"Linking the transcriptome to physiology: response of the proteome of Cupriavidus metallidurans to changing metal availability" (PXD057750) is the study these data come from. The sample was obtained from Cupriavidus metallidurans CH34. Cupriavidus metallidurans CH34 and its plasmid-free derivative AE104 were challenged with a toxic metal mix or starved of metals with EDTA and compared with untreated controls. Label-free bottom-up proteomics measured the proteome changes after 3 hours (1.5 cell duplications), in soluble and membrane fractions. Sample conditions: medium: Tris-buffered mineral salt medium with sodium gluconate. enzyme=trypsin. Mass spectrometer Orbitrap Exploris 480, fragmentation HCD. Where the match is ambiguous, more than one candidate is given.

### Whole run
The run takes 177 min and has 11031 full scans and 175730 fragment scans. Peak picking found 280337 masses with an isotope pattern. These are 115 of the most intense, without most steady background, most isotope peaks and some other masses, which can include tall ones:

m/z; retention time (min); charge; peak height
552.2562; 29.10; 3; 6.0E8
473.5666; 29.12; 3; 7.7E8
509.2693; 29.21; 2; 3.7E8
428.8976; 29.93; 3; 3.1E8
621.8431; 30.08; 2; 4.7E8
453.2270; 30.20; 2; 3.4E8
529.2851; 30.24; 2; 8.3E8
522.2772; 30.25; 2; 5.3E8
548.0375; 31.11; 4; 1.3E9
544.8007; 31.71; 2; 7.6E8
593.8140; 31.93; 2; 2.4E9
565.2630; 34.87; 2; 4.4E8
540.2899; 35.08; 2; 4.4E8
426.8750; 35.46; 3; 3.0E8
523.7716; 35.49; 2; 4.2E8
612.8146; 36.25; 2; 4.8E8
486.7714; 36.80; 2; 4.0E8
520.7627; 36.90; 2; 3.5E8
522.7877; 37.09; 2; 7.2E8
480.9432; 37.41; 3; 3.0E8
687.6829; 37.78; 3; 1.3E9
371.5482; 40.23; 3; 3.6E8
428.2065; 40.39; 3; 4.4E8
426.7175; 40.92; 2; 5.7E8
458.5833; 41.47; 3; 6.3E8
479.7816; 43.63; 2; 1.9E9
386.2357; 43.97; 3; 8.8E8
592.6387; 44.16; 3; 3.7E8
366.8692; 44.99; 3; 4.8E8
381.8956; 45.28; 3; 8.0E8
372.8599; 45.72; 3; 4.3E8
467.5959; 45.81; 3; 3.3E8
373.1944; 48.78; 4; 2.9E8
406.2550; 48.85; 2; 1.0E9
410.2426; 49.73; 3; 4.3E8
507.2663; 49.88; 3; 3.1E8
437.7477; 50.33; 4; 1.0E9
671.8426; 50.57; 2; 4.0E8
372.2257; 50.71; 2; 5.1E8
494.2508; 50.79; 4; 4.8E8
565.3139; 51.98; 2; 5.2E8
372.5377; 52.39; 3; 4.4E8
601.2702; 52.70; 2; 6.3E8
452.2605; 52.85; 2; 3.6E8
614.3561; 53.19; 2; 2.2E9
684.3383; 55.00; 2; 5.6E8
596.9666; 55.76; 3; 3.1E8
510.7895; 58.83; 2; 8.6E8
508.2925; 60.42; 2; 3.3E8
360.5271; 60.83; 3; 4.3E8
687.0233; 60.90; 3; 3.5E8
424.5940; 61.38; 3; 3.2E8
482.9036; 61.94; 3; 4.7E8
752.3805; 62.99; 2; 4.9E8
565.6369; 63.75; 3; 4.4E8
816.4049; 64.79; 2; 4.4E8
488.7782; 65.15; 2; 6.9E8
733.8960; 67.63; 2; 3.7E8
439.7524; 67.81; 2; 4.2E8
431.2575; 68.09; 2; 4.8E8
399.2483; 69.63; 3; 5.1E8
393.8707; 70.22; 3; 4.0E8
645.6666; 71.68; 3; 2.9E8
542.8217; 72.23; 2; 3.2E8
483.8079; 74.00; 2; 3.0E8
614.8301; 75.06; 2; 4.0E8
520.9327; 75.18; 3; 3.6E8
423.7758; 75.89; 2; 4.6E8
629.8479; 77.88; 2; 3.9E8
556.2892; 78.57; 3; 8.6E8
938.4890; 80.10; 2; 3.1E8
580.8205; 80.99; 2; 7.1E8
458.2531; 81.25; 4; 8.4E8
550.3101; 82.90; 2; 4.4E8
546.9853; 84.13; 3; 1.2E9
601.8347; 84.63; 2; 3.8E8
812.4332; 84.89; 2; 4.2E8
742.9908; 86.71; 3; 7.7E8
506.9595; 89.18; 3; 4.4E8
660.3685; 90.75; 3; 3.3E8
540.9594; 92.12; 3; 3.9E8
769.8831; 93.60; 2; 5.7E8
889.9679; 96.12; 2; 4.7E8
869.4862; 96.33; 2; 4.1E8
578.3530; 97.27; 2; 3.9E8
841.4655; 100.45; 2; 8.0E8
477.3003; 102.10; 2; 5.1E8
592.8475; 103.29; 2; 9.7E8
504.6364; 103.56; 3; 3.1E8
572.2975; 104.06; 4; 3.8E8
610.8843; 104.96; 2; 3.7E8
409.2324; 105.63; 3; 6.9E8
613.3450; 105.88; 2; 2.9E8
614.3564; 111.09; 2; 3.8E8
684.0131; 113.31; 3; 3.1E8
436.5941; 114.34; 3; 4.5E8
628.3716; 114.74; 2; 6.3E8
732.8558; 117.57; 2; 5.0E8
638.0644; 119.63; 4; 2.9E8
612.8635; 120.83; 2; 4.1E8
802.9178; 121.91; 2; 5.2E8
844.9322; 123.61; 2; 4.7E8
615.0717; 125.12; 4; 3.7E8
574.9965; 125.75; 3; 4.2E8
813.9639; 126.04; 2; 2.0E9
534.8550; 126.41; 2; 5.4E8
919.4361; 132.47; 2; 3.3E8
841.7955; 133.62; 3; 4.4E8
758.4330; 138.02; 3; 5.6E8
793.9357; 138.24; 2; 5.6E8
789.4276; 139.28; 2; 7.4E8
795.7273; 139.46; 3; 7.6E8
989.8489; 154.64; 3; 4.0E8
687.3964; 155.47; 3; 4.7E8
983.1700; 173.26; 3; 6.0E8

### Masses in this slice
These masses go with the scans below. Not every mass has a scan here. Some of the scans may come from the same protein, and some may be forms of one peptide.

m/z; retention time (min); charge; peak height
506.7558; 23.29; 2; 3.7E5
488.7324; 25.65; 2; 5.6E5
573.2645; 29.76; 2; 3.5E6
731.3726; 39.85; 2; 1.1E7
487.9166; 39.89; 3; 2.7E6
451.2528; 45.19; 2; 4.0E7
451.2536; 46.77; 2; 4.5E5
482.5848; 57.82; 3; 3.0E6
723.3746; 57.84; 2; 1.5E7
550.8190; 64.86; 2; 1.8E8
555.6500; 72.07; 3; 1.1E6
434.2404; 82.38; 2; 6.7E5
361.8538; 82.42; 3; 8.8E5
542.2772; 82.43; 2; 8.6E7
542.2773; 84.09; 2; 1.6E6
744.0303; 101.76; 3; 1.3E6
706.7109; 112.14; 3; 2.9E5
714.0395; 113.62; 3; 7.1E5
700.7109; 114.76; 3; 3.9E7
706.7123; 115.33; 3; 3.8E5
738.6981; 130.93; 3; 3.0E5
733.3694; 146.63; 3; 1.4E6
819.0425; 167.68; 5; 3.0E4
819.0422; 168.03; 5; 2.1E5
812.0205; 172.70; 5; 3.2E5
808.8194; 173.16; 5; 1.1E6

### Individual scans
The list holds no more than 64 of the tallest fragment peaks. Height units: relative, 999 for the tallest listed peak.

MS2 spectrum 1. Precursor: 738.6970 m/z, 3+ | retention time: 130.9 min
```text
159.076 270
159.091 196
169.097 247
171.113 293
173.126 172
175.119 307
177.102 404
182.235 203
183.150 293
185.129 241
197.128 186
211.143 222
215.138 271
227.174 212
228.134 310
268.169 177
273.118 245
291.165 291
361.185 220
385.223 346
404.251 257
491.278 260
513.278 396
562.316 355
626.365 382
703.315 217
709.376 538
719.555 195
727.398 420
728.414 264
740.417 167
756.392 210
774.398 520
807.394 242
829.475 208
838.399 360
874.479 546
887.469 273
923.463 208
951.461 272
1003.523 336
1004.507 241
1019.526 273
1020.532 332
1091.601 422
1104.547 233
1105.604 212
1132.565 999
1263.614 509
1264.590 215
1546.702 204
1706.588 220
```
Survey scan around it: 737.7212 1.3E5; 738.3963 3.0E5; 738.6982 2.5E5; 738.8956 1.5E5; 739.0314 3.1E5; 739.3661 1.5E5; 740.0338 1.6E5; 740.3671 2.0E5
Candidate: RLDQITFEEMLEM[+15.9949]ASLGSK
Match probability: 99%
Source protein: Aspartokinase (lysC, Q1LPF1)
Peak labels: 291.165 [y3+], 385.223 [b3+], 404.251 [y4+], 491.278 [y5+], 513.278 [b4+], 562.316 [y6+], 626.365 [b5+], 727.398 [b6+], 774.398 [y8-CH4SO+], 838.399 [y8+], 874.479 [b7+], 1003.523 [b8+], 1132.565 [b9+], 1263.614 [b10+]

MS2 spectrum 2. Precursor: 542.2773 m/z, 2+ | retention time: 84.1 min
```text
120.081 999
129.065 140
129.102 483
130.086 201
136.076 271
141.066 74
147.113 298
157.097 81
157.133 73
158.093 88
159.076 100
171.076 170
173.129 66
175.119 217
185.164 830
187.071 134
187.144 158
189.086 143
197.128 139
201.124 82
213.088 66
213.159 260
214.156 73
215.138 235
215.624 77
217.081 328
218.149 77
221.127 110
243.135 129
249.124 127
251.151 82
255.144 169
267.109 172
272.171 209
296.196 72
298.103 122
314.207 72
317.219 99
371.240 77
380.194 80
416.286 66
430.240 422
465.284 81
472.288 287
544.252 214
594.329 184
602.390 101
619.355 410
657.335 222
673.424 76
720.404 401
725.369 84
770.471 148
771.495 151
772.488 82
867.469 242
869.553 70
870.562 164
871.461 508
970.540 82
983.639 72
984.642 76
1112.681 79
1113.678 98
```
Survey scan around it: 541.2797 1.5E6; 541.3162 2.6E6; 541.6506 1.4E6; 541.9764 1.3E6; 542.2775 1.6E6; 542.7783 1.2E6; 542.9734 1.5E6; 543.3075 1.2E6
Candidate: TDFTFTVPR
Match probability: 99%
Source protein: Aspartokinase (lysC, Q1LPF1)
Peak labels: 120.081 [imm(F)], 158.093 [y1-NH3+], 175.119 [y1+], 189.086 [a2+], 217.081 [b2+], 255.144 [y2-NH3+], 272.171 [y2+], 371.240 [y3+], 472.288 [y4+], 619.355 [y5+], 720.404 [y6+], 867.469 [y7+]
Likely co-fragmented peptide: QIVLNAGEEASVVVAK (3+, m/z 542.97): 147.113 [y1+], 218.149 [y2+], 317.219 [y3+], 416.286 [y4+], 602.390 [y6+], 673.424 [y7+]

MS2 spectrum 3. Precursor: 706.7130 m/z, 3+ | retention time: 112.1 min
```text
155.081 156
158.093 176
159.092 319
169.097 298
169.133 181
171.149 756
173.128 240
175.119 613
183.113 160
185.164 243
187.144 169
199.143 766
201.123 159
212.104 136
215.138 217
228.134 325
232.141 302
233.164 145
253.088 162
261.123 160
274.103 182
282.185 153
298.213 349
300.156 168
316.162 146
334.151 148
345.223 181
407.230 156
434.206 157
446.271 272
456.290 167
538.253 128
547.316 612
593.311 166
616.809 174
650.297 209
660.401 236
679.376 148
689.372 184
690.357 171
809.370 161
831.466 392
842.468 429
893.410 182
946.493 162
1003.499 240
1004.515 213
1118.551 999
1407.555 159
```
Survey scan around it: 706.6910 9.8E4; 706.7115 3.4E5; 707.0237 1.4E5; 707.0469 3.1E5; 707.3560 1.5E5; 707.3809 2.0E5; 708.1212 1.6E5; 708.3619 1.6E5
Candidate: VVVVTGFQGIDGDGNITTLGR
Match probability: 99%
Source protein: Aspartokinase (lysC, Q1LPF1)
Peak labels: 158.093 [y1-NH3+], 171.149 [a2+], 173.128 [int VT-CO], 175.119 [y1+], 183.113 [int VT-H2O], 187.144 [int IT-CO], 199.143 [b2+], 201.123 [int VT], 215.138 [int IT], 228.134 [int NI], 232.141 [y2+], 298.213 [b3+], 345.223 [y3+], 407.230 [y8-H2O++], 434.206 [int TGFQ], 446.271 [y4+], 547.316 [y5+], 660.401 [y6+], 831.466 [y8+], 946.493 [y9+], 1003.499 [y10+], 1118.551 [y11+]

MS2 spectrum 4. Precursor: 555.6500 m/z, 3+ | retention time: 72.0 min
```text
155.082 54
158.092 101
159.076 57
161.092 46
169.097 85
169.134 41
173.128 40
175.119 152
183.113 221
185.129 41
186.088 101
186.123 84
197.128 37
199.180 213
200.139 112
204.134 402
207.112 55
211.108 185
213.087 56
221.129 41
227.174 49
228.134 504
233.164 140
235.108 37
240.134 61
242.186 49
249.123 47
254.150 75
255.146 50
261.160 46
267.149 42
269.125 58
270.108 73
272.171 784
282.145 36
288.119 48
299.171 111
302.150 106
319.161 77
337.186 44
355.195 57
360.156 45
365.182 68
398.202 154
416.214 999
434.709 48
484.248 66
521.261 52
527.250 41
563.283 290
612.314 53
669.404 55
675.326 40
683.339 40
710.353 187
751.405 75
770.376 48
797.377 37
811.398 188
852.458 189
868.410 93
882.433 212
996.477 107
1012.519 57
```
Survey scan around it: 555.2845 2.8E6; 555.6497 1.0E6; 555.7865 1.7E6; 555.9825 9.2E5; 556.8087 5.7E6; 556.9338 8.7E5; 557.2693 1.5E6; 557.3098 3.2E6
Candidate: LLGLAK[+57.0215]EISAQPDPR
Match probability: 50%
Lower-ranked matches: [+57.0215]-LLGLAKEISAQPDPR (20%)
Source protein: Aspartokinase (lysC, Q1LPF1), if the peptide is right
Peak labels, assuming the first: 158.092 [y1-NH3+], 175.119 [y1+], 199.180 [a2+], 227.174 [b2+], 255.146 [y2-NH3+], 272.171 [y2+], 484.248 [y4+], 612.314 [y5+], 683.339 [y6+], 770.376 [y7+], 1012.519 [y9+]

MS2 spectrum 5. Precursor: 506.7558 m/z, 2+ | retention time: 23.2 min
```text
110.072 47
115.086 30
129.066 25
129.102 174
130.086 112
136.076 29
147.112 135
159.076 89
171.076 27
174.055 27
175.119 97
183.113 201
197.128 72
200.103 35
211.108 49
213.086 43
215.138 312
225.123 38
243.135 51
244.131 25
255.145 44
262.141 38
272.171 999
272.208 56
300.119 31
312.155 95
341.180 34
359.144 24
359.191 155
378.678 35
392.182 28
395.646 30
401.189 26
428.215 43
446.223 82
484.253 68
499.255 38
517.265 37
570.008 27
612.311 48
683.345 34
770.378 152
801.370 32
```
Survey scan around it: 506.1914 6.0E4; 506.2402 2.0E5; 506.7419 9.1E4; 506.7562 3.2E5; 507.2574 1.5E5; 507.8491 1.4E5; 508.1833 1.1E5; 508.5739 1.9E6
Candidate: EISAQPDPR
Match probability: 99%
Source protein: Aspartokinase (lysC, Q1LPF1)
Peak labels: 159.076 [int SA], 175.119 [y1+], 200.103 [int AQ], 213.086 [int PD], 215.138 [a2+], 225.123 [b2-H2O+], 243.135 [b2+], 255.145 [y2-NH3+], 272.171 [y2+], 312.155 [b3-H2O+], 484.253 [y4+], 612.311 [y5+], 683.345 [y6+], 770.378 [y7+]

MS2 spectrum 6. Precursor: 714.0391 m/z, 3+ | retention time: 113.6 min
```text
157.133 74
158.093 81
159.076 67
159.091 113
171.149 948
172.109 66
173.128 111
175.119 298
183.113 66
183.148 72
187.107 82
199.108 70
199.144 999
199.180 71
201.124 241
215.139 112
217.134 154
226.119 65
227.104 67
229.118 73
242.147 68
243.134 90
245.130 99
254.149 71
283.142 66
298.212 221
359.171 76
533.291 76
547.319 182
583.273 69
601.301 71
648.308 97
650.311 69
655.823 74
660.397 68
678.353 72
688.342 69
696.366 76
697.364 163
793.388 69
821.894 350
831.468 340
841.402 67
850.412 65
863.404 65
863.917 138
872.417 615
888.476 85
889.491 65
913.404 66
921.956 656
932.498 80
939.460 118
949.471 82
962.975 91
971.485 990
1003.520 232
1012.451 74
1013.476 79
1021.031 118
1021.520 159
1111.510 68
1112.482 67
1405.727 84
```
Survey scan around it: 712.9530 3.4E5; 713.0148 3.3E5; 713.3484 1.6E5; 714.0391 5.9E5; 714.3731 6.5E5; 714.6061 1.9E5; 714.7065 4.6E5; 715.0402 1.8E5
Compared with scan 3, the neutral mass is about 21.98 Da heavier. Recurring here: that scan's b2+, b3+, y1+, y5+, y6+, y8+ and y10+.
Candidate: VVVVTGFQGIDGDGNITTLGR with a sodium ion in place of a proton (+21.982 Da); the site is not settled
Match probability: 90%
Source protein: Aspartokinase (lysC, Q1LPF1)
Peak labels: 158.093 [y1-NH3+], 159.076 [int TG], 171.149 [a2+], 173.128 [int VT-CO], 175.119 [y1+], 183.113 [int VT-H2O], 199.144 [b2+], 201.124 [int VT], 215.139 [int IT], 298.212 [b3+], 547.319 [y5+], 655.823 [y13++], 660.397 [y6+], 793.388 [y15++], 821.894 [y16++], 831.468 [y8+], 863.404 [y17-H2O++], 872.417 [y17++], 921.956 [y18++], 962.975 [y19-NH3++], 971.485 [y19++], 1003.520 [y10+], 1021.031 [y20++]

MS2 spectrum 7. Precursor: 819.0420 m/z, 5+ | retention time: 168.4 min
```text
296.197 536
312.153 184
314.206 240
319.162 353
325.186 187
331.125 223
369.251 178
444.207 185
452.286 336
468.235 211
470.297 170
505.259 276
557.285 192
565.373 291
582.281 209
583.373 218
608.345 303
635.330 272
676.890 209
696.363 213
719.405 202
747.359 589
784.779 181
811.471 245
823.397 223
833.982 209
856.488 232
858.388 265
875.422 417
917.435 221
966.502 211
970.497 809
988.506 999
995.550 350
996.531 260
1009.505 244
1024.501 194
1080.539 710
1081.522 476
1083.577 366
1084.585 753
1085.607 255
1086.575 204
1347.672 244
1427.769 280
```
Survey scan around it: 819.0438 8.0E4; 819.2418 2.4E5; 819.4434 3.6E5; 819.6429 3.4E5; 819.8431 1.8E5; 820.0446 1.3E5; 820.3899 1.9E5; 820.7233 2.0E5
Candidate: ITVLGVPDKPGIAYQILGPIADANIDVDMIIQNQSVDGK
Match probability: 60%
Source protein: Aspartokinase (lysC, Q1LPF1), if the peptide is right
Peak labels: 296.197 [b3-H2O+], 312.153 [int VPD], 314.206 [b3+], 319.162 [y3+], 369.251 [int VLGV], 505.259 [y5+], 565.373 [b6-H2O+], 583.373 [b6+], 747.359 [y7+], 858.388 [y8-NH3+], 875.422 [y8+], 970.497 [y9-H2O+], 988.506 [y9+], 1083.577 [y10-H2O+], 1347.672 [y12+]

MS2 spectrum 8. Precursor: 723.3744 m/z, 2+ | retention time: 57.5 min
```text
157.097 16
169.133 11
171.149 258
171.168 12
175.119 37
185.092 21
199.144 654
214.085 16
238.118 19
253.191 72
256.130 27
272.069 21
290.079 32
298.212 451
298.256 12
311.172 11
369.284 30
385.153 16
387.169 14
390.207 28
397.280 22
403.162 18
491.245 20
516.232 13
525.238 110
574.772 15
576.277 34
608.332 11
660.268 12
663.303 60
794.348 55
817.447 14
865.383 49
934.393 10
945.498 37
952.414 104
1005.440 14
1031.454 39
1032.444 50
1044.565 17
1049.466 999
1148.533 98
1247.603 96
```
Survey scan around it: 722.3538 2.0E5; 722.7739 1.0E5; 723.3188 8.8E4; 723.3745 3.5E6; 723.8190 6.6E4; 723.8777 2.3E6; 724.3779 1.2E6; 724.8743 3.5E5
Candidate: VVVVPSAMSGETNR
Match probability: 99%
Source protein: Aspartokinase (lysC, Q1LPF1)
Peak labels: 157.097 [int PS-CO], 171.149 [a2+], 175.119 [y1+], 185.092 [int PS], 199.144 [b2+], 238.118 [int PSA-H2O], 256.130 [int PSA], 298.212 [b3+], 369.284 [a4+], 387.169 [int PSAM], 390.207 [y3+], 397.280 [b4+], 516.232 [y10-H2O++], 525.238 [y10++], 574.772 [y11++], 576.277 [y5+], 663.303 [y6+], 794.348 [y7+], 865.383 [y8+], 952.414 [y9+], 1031.454 [y10-H2O+], 1032.444 [y10-NH3+], 1049.466 [y10+], 1148.533 [y11+], 1247.603 [y12+]

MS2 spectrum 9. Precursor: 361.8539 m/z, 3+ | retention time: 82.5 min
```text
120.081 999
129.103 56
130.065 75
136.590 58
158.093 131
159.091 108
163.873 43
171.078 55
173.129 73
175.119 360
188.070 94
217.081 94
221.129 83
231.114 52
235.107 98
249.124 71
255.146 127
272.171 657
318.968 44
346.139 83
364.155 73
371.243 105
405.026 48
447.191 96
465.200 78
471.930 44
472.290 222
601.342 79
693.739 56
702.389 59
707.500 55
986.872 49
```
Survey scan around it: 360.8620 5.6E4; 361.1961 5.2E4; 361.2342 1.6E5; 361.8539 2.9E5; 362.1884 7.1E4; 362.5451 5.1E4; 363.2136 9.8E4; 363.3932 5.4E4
The same neutral mass as scan 2, at another charge, but 2 min earlier. Recurring here: that scan's b2+, y1+, y2+, y3+ and y4+.
Candidate: TDFTFTVPR
Match probability: 99%
Source protein: Aspartokinase (lysC, Q1LPF1)
Peak labels: 120.081 [imm(F)], 136.590 [y2++], 158.093 [y1-NH3+], 175.119 [y1+], 217.081 [b2+], 221.129 [int FT-CO], 231.114 [int FT-H2O], 249.124 [int FT], 255.146 [y2-NH3+], 272.171 [y2+], 346.139 [b3-H2O+], 364.155 [b3+], 371.243 [y3+], 447.191 [b4-H2O+], 465.200 [b4+], 472.290 [y4+], 601.342 [y5-H2O+], 702.389 [y6-H2O+]

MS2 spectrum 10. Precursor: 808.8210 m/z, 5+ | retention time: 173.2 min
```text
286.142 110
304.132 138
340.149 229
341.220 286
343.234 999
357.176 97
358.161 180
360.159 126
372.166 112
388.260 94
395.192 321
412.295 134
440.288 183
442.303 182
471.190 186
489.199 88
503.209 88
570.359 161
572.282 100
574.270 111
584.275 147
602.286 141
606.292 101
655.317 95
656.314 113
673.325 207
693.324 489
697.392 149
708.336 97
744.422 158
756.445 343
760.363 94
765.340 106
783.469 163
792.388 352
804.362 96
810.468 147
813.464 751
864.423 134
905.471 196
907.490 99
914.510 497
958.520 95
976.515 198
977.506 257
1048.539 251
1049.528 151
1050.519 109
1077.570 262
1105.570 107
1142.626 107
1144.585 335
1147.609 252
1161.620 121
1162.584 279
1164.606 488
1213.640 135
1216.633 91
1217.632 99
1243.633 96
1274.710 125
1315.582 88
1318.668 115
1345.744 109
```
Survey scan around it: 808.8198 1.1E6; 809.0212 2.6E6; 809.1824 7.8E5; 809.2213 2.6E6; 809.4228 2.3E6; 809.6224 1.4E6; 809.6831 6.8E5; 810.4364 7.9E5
Candidate: ELDMLASTGEQASVALLAIALHGEGIDAVSYTGWQVPVK
Match probability: 90%
Source protein: Aspartokinase (lysC, Q1LPF1)
Peak labels: 286.142 [int GID], 340.149 [b3-H2O+], 343.234 [y3+], 357.176 [int GEGI], 358.161 [b3+], 360.159 [int LDM], 372.166 [int GWQ], 442.303 [y4+], 471.190 [b4-H2O+], 489.199 [b4+], 570.359 [y5+], 584.275 [b5-H2O+], 602.286 [b5+], 655.317 [b6-H2O+], 673.325 [b6+], 756.445 [y6+], 760.363 [b7+], 813.464 [y7+], 914.510 [y8+], 1077.570 [y9+], 1147.609 [y22-NH3++], 1164.606 [y10+], 1315.582 [b13-H2O+], 1345.744 [y26-NH3++]
Likely co-fragmented peptide: LLNVPFVIADATTLTEAGYVGEDVENIIQK (4+, m/z 808.93): 341.220 [b3+], 440.288 [b4+], 744.422 [y6+], 958.520 [y8+], 1144.585 [y10+]

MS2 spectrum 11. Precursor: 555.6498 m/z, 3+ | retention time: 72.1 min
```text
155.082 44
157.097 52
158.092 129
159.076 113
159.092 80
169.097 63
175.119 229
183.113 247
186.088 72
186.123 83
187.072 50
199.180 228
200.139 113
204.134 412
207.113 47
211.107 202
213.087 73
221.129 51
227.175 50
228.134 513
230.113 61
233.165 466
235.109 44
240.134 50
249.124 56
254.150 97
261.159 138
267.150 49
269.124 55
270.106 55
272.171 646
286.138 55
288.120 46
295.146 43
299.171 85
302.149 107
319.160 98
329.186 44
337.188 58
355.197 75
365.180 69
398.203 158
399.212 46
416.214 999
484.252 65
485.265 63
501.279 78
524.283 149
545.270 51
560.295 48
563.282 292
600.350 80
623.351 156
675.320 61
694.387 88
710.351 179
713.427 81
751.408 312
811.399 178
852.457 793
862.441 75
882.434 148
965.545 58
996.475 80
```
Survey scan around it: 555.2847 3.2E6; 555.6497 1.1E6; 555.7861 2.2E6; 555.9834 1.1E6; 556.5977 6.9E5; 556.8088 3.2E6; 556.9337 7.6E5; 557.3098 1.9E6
Candidate: LLGLAK[+57.0215]EISAQPDPR
Match probability: 20%
Lower-ranked matches: [+57.0215]-LLGLAKEISAQPDPR (10%)
Source protein: Aspartokinase (lysC, Q1LPF1), if the peptide is right
Peak labels, assuming the first: 158.092 [y1-NH3+], 175.119 [y1+], 199.180 [a2+], 227.175 [b2+], 272.171 [y2+], 484.252 [y4+]

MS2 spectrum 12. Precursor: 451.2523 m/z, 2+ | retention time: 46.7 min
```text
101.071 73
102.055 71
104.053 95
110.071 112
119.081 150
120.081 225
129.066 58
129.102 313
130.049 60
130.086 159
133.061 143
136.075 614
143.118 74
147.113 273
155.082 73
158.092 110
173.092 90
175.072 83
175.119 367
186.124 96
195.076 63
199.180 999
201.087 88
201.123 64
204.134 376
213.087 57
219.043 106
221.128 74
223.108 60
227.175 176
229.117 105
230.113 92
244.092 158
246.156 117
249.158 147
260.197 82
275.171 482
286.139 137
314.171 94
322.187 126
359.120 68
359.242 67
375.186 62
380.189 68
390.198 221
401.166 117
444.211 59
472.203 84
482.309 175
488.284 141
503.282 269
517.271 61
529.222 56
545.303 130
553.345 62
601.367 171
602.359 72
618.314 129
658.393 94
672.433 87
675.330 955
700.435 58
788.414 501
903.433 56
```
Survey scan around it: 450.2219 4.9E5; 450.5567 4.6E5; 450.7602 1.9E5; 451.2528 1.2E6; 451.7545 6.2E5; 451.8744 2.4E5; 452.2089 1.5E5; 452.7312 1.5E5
Candidate: ILGDLDAGK
Match probability: 99%
Source protein: Aspartokinase (lysC, Q1LPF1)
Peak labels: 101.071 [int AG-CO], 129.066 [int AG], 129.102 [y1-H2O+], 130.086 [y1-NH3+], 147.113 [y1+], 186.124 [y2-H2O+], 199.180 [a2+], 201.123 [int DL-CO], 204.134 [y2+], 227.175 [b2+], 229.117 [int DL], 244.092 [int DAG], 275.171 [y3+], 286.139 [int LGD], 390.198 [y4+], 401.166 [int GDLD], 503.282 [y5+], 618.314 [y6+], 675.330 [y7+], 788.414 [y8+]

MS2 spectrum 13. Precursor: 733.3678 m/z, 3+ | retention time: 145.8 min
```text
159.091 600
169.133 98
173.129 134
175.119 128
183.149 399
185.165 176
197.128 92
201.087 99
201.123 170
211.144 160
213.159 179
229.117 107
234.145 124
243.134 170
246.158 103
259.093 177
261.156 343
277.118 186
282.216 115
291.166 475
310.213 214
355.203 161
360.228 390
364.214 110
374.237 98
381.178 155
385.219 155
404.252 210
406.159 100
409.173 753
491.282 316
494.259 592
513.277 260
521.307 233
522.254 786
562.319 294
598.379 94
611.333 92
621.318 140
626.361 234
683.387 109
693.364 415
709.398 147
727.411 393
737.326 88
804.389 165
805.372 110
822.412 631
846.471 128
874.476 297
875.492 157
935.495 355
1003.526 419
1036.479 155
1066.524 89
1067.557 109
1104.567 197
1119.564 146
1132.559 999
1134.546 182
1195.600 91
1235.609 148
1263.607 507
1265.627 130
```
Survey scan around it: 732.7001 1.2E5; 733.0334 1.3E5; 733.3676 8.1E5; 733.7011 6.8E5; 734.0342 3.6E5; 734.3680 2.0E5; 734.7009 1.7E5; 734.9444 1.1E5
Relative to scan 1, this peptide measures about 15.99 Da lighter. Shared peaks include scan 1's b7+, b8+, b9+, b10+, y3+, y4+, y5+ and y6+. Shifted by that mass: scan 1's y8+ to 822.412.
Candidate: RLDQITFEEMLEMASLGSK
Match probability: 99%
Source protein: Aspartokinase (lysC, Q1LPF1)
Peak labels: 173.129 [int SL-CO], 201.123 [int SL], 229.117 [int LD], 234.145 [y2+], 243.134 [int LE], 259.093 [int EE], 277.118 [int FE], 291.166 [y3+], 355.203 [b6-H2O++], 364.214 [b6++], 385.219 [b3+], 404.252 [y4+], 406.159 [int FEE], 491.282 [y5+], 513.277 [b4+], 562.319 [y6+], 626.361 [b5+], 693.364 [y7+], 709.398 [b6-H2O+], 727.411 [b6+], 804.389 [y8-H2O+], 805.372 [y8-NH3+], 822.412 [y8+], 874.476 [b7+], 935.495 [y9+], 1003.526 [b8+], 1066.524 [y10+], 1104.567 [a9+], 1132.559 [b9+], 1235.609 [a10+], 1263.607 [b10+]

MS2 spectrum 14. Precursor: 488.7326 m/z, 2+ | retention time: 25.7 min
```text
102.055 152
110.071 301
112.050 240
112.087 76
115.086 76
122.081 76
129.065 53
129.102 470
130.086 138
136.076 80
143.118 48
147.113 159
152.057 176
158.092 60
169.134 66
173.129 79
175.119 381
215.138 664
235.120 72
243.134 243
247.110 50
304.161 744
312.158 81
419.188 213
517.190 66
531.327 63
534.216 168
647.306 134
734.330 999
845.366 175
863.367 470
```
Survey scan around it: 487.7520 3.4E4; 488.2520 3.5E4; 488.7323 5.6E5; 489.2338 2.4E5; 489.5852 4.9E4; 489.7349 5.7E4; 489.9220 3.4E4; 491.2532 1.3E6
Candidate: IESIDDER
Match probability: 99%
Source protein: Aspartokinase (lysC, Q1LPF1)
Peak labels: 102.055 [imm(E)], 112.087 [imm(R-NH3)], 158.092 [y1-NH3+], 175.119 [y1+], 215.138 [a2+], 243.134 [b2+], 304.161 [y2+], 312.158 [b3-H2O+], 419.188 [y3+], 517.190 [y4-NH3+], 534.216 [y4+], 734.330 [y6+], 845.366 [y7-H2O+], 863.367 [y7+]

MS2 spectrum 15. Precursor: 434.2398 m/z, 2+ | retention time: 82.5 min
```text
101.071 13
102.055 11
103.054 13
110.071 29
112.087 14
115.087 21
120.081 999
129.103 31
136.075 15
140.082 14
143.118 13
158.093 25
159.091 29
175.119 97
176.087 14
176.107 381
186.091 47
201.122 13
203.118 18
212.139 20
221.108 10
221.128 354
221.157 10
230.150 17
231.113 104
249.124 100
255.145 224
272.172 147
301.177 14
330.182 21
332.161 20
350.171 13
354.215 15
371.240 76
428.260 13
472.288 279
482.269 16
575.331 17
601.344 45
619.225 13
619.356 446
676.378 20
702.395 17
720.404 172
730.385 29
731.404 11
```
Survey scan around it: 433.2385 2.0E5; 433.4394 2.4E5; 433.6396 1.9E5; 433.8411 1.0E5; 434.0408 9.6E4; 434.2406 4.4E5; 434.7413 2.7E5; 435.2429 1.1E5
Against scan 9, the neutral mass is about 216.07 Da lighter. Shared peaks include scan 9's y1+, y2+, y3+ and y4+. Moved by the same mass: scan 9's b4+ to 249.124 (b2+ here).
Candidate: FTFTVPR
Match probability: 99%
Source protein: Aspartokinase (lysC, Q1LPF1)
Peak labels: 112.087 [imm(R-NH3)], 120.081 [imm(F)], 158.093 [y1-NH3+], 175.119 [y1+], 201.122 [int TV], 221.128 [a2+], 231.113 [b2-H2O+], 249.124 [b2+], 255.145 [y2-NH3+], 272.172 [y2+], 301.177 [y5-H2O++], 332.161 [int TFT-H2O], 350.171 [int TFT], 354.215 [y3-NH3+], 371.240 [y3+], 472.288 [y4+], 601.344 [y5-H2O+], 619.356 [y5+], 702.395 [y6-H2O+], 720.404 [y6+]

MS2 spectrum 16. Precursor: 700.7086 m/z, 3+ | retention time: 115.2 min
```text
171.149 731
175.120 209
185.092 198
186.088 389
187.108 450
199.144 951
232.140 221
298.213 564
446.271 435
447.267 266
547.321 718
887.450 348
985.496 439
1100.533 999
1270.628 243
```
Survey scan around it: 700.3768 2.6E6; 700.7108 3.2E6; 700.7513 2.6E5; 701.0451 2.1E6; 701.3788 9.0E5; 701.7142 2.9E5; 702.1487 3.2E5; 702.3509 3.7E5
Candidate: VVVVTGFQGIDGD[-18.0106]GNITTLGR
Match probability: 35%
Source protein: Aspartokinase (lysC, Q1LPF1), if the peptide is right
Peak labels: 171.149 [a2+], 175.120 [y1+], 186.088 [int QG], 199.144 [b2+], 232.140 [y2+], 298.213 [b3+], 446.271 [y4+], 547.321 [y5+], 985.496 [y10+], 1100.533 [y11+], 1270.628 [y13+]

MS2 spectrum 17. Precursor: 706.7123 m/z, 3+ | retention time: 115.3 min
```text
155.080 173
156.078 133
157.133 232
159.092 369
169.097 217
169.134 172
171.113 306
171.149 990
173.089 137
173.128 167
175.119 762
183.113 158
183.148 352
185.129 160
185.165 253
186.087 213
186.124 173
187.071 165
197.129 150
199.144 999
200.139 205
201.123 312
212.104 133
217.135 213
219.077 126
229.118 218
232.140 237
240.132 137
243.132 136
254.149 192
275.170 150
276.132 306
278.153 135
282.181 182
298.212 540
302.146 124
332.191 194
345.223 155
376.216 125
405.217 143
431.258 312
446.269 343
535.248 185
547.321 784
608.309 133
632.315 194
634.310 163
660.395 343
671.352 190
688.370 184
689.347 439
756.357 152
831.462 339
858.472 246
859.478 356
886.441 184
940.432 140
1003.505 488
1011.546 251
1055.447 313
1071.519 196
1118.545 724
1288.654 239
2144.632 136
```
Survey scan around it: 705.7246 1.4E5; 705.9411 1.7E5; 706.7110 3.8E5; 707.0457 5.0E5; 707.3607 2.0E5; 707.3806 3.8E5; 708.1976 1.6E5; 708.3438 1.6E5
The same precursor as scan 3, but 3 min later. Recurring here: that scan's y2+, y3+, y4+, y5+, y6+, y8+, y10+ and y11+.
Candidate: VVVVTGFQGIDGDGNITTLGR
Match probability: 99%
Source protein: Aspartokinase (lysC, Q1LPF1)
Peak labels: 171.113 [int GI], 171.149 [a2+], 173.128 [int VT-CO], 175.119 [y1+], 183.113 [int VT-H2O], 186.087 [int QG], 199.144 [b2+], 201.123 [int VT], 229.118 [int ID], 232.140 [y2+], 276.132 [int FQ], 298.212 [b3+], 345.223 [y3+], 446.269 [y4+], 547.321 [y5+], 660.395 [y6+], 831.462 [y8+], 1003.505 [y10+], 1118.545 [y11+], 1288.654 [y13+]

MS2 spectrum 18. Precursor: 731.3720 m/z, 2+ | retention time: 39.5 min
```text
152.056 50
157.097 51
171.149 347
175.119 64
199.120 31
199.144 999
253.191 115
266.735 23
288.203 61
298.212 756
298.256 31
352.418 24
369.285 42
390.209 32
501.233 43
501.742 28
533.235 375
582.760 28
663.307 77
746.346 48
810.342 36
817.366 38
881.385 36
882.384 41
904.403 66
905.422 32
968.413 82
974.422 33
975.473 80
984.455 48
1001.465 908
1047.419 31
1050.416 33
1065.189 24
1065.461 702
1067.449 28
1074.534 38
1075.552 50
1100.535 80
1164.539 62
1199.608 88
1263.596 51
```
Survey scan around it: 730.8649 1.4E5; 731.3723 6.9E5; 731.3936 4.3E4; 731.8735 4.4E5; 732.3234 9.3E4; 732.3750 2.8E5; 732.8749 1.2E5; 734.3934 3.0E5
Compared with scan 8, the neutral mass is about 16.00 Da heavier. Recurring here: scan 8's b2+, b3+, y1+, y3+ and y6+. Moved by the same mass, divided by the ion's charge: scan 8's y7+ to 810.342, y8+ to 881.385, y9+ to 968.413, y10+ to 1065.461, y10++ to 533.235.
Candidate: VVVVPSAM[+15.9949]SGETNR
Match probability: 99%
Source protein: Aspartokinase (lysC, Q1LPF1)
Peak labels: 171.149 [a2+], 175.119 [y1+], 199.144 [b2+], 298.212 [b3+], 390.209 [y3+], 501.233 [y10-CH4SO++], 533.235 [y10++], 663.307 [y6+], 746.346 [y7-CH4SO+], 810.342 [y7+], 881.385 [y8+], 968.413 [y9+], 1001.465 [y10-CH4SO+], 1065.461 [y10+], 1100.535 [y11-CH4SO+], 1164.539 [y11+], 1199.608 [y12-CH4SO+], 1263.596 [y12+]

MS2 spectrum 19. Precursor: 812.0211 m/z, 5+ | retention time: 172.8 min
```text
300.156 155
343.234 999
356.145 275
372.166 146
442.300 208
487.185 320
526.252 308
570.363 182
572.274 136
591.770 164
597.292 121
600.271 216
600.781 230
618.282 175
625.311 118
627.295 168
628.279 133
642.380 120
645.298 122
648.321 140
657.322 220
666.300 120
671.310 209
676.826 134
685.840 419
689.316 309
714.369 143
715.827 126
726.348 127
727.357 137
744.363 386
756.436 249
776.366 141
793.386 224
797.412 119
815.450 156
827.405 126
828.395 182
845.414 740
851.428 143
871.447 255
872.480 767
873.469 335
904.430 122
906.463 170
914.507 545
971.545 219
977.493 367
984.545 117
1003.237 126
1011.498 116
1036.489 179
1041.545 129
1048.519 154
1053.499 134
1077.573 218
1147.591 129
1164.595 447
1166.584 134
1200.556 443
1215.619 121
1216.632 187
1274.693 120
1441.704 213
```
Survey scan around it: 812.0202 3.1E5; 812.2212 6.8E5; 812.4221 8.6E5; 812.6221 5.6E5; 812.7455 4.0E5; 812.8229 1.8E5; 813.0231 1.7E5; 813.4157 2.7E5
Relative to scan 10, this peptide measures about 16.00 Da heavier. Recurring here: scan 10's y3+, y4+, y5+, y6+, y8+, y9+ and y10+. Moved by the same mass: scan 10's b5+ to 618.282, b6+ to 689.316.
Candidate: ELDM[+15.9949]LASTGEQASVALLAIALHGEGIDAVSYTGWQVPVK
Match probability: 90%
Source protein: Aspartokinase (lysC, Q1LPF1)
Peak labels: 300.156 [int EGI], 343.234 [y3+], 372.166 [int GWQ], 442.300 [y4+], 487.185 [b4-H2O+], 570.363 [y5+], 600.271 [b5-H2O+], 618.282 [b5+], 648.321 [y18+++], 671.310 [b6-H2O+], 689.316 [b6+], 756.436 [y6+], 914.507 [y8+], 1041.545 [y30+++], 1077.573 [y9+], 1147.591 [y10-NH3+], 1164.595 [y10+]

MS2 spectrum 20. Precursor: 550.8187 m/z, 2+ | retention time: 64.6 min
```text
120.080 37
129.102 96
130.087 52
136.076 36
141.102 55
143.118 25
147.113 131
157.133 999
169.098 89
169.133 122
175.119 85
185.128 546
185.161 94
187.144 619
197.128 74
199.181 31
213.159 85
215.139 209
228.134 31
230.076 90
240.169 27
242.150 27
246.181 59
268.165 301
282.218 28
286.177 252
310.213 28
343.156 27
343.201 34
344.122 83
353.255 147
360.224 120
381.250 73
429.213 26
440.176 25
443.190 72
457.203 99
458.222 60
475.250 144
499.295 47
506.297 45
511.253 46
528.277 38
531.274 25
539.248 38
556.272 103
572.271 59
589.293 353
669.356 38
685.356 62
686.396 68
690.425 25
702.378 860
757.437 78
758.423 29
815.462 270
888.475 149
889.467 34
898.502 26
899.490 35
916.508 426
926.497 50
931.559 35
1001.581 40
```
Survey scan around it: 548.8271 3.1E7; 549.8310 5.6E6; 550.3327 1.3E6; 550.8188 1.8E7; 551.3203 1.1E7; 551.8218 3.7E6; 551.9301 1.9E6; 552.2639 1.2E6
Candidate: ALTILNDNVK
Match probability: 99%
Source protein: Aspartokinase (lysC, Q1LPF1)
Peak labels: 129.102 [y1-H2O+], 130.087 [y1-NH3+], 147.113 [y1+], 157.133 [a2+], 185.128 [b2+], 187.144 [int LT-CO], 197.128 [int LT-H2O], 215.139 [int LT], 228.134 [int LN], 230.076 [int ND], 246.181 [y2+], 268.165 [b3-H2O+], 286.177 [b3+], 343.201 [y3-NH3+], 344.122 [int NDN], 360.224 [y3+], 381.250 [b4-H2O+], 443.190 [int NDNV], 457.203 [int LNDN], 458.222 [y4-NH3+], 475.250 [y4+], 506.297 [y9-H2O++], 572.271 [y5-NH3+], 589.293 [y5+], 685.356 [y6-NH3+], 702.378 [y6+], 815.462 [y7+], 898.502 [y8-H2O+], 899.490 [y8-NH3+], 916.508 [y8+]

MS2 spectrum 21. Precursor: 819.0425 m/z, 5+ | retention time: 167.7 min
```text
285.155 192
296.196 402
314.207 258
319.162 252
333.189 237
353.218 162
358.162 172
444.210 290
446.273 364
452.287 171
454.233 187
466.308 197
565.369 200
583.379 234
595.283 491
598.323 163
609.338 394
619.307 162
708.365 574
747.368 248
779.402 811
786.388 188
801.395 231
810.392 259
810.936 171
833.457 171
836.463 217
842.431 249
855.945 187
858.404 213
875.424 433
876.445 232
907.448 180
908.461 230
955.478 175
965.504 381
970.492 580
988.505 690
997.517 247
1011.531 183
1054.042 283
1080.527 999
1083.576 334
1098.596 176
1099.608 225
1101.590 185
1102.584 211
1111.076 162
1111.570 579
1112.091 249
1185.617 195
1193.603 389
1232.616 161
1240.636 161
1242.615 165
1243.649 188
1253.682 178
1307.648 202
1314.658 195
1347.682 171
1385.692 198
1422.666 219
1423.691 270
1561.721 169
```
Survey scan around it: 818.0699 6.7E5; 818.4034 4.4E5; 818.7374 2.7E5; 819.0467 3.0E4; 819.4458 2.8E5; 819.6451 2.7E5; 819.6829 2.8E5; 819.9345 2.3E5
Candidate: ITVLGVPDKPGIAYQILGPIADANIDVDMIIQNQSVDGK
Match probability: 60%
Source protein: Aspartokinase (lysC, Q1LPF1), if the peptide is right
Peak labels: 296.196 [b3-H2O+], 314.207 [b3+], 319.162 [y3+], 466.308 [b5-H2O+], 565.369 [b6-H2O+], 583.379 [b6+], 747.368 [y7+], 858.404 [y8-NH3+], 875.424 [y8+], 970.492 [y9-H2O+], 988.505 [y9+], 1083.576 [y10-H2O+], 1101.590 [y10+], 1102.584 [y10+ iso1], 1232.616 [y11+], 1347.682 [y12+]

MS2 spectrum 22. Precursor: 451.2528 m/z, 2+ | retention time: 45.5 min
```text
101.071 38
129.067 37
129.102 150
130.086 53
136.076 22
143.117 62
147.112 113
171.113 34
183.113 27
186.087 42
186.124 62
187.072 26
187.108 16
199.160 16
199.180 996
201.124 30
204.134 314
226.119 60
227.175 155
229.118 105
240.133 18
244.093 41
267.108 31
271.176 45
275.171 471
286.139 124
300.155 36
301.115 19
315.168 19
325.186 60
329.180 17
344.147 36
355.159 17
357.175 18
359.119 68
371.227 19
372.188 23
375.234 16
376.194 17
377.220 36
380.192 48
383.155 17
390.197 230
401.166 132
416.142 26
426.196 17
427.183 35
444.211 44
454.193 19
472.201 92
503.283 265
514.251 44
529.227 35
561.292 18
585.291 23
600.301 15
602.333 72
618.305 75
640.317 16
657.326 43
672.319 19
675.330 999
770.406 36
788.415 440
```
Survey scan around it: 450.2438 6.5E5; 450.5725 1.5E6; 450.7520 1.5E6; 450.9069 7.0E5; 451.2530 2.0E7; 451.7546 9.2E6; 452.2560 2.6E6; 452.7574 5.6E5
The same precursor as scan 12. The peaks in common include that scan's y1+, y2+, y3+, y4+, y5+, y6+, y7+ and y8+.
Candidate: ILGDLDAGK
Match probability: 99%
Source protein: Aspartokinase (lysC, Q1LPF1)
Peak labels: 101.071 [int AG-CO], 129.067 [int AG], 129.102 [y1-H2O+], 130.086 [y1-NH3+], 143.117 [int LG-CO], 147.112 [y1+], 171.113 [int LG], 186.124 [y2-H2O+], 187.072 [int DA], 187.108 [y2-NH3+], 199.180 [a2+], 201.124 [int DL-CO], 204.134 [y2+], 227.175 [b2+], 229.118 [int DL], 244.093 [int DAG], 275.171 [y3+], 286.139 [int LGD], 300.155 [int LDA], 344.147 [int DLD], 357.175 [int LDAG], 372.188 [y4-H2O+], 390.197 [y4+], 401.166 [int GDLD], 503.283 [y5+], 600.301 [y6-H2O+], 618.305 [y6+], 657.326 [y7-H2O+], 675.330 [y7+], 770.406 [y8-H2O+], 788.415 [y8+]

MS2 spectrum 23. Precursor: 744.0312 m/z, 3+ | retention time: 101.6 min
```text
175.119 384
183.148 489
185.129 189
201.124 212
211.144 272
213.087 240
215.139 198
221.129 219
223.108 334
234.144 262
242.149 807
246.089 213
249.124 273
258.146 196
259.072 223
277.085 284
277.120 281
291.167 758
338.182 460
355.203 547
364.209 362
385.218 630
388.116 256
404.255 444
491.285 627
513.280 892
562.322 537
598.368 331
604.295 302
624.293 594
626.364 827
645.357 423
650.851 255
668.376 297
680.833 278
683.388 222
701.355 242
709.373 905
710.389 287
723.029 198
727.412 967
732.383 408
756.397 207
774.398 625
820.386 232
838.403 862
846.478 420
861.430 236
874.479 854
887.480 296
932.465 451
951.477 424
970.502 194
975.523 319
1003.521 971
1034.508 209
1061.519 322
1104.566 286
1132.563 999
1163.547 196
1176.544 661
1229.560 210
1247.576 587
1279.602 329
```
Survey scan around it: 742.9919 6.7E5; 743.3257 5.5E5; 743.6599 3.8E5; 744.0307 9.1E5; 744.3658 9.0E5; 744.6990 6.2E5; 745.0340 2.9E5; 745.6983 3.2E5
Against scan 1, the neutral mass is about 16.00 Da heavier. Recurring here: scan 1's b7+, b8+, b9+, y3+, y4+, y5+, y6+ and y8+. Shifted by that mass: that scan's b10+ to 1279.602.
Candidate: RLDQITFEEM[+15.9949]LEM[+15.9949]ASLGSK
Match probability: 99%
Source protein: Aspartokinase (lysC, Q1LPF1)
Peak labels: 201.124 [int SL], 215.139 [int IT], 221.129 [int TF-CO], 234.144 [y2+], 242.149 [int QI], 249.124 [int TF], 258.146 [int SLG], 277.085 [int EM[+15.9949]], 277.120 [int FE], 291.167 [y3+], 355.203 [b6-H2O++], 364.209 [b6++], 385.218 [b3+], 404.255 [y4+], 491.285 [y5+], 513.280 [b4+], 562.322 [y6+], 598.368 [a5+], 626.364 [b5+], 645.357 [y7-CH4SO+], 710.389 [b6-NH3+], 727.412 [b6+], 774.398 [y8-CH4SO+], 820.386 [y8-H2O+], 838.403 [y8+], 874.479 [b7+], 887.480 [y9-CH4SO+], 951.477 [y9+], 975.523 [a8+], 1003.521 [b8+], 1104.566 [a9+], 1132.563 [b9+], 1279.602 [b10+]

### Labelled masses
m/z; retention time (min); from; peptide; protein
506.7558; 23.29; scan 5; EISAQPDPR; lysC
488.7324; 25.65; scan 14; IESIDDER; lysC
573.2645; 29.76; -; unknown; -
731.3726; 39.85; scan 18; VVVVPSAM[+15.9949]SGETNR; lysC
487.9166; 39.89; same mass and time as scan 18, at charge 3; VVVVPSAM[+15.9949]SGETNR; lysC
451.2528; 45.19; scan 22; ILGDLDAGK; lysC
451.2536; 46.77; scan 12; ILGDLDAGK; lysC
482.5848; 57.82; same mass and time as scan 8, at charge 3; VVVVPSAMSGETNR; lysC
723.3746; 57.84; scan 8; VVVVPSAMSGETNR; lysC
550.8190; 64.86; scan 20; ALTILNDNVK; lysC
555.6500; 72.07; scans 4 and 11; LLGLAK[+57.0215]EISAQPDPR (only a guess); lysC, if the peptide is right
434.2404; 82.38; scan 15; FTFTVPR; lysC
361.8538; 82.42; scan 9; TDFTFTVPR; lysC
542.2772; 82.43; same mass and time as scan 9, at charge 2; TDFTFTVPR; lysC
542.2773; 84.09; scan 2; TDFTFTVPR; lysC
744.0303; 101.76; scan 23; RLDQITFEEM[+15.9949]LEM[+15.9949]ASLGSK; lysC
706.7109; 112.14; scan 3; VVVVTGFQGIDGDGNITTLGR; lysC
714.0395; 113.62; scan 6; VVVVTGFQGIDGDGNITTLGR, carrying a sodium ion in place of a proton (+21.982 Da) at an undetermined site; lysC
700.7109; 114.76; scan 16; VVVVTGFQGIDGD[-18.0106]GNITTLGR (only a guess); lysC, if the peptide is right
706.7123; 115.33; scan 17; VVVVTGFQGIDGDGNITTLGR; lysC
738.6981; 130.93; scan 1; RLDQITFEEMLEM[+15.9949]ASLGSK; lysC
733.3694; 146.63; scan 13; RLDQITFEEMLEMASLGSK; lysC
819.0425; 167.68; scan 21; ITVLGVPDKPGIAYQILGPIADANIDVDMIIQNQSVDGK (uncertain); lysC, if the peptide is right
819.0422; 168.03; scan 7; ITVLGVPDKPGIAYQILGPIADANIDVDMIIQNQSVDGK (uncertain); lysC, if the peptide is right
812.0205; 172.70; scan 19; ELDM[+15.9949]LASTGEQASVALLAIALHGEGIDAVSYTGWQVPVK; lysC
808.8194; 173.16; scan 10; ELDMLASTGEQASVALLAIALHGEGIDAVSYTGWQVPVK; lysC

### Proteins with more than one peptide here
- Scans 1, 2, 3, 5, 6, 8, 9, 10, 12, 13, 14, 15, 17, 18, 19, 20, 22 and 23: 10 peptides of Aspartokinase (lysC, Q1LPF1). These scans cover residues 36-49, 56-103, 113-150, 191-209, 313-321 and 327-336 of its 416 residues. Scans 4, 7, 11, 16 and 21 may belong here too.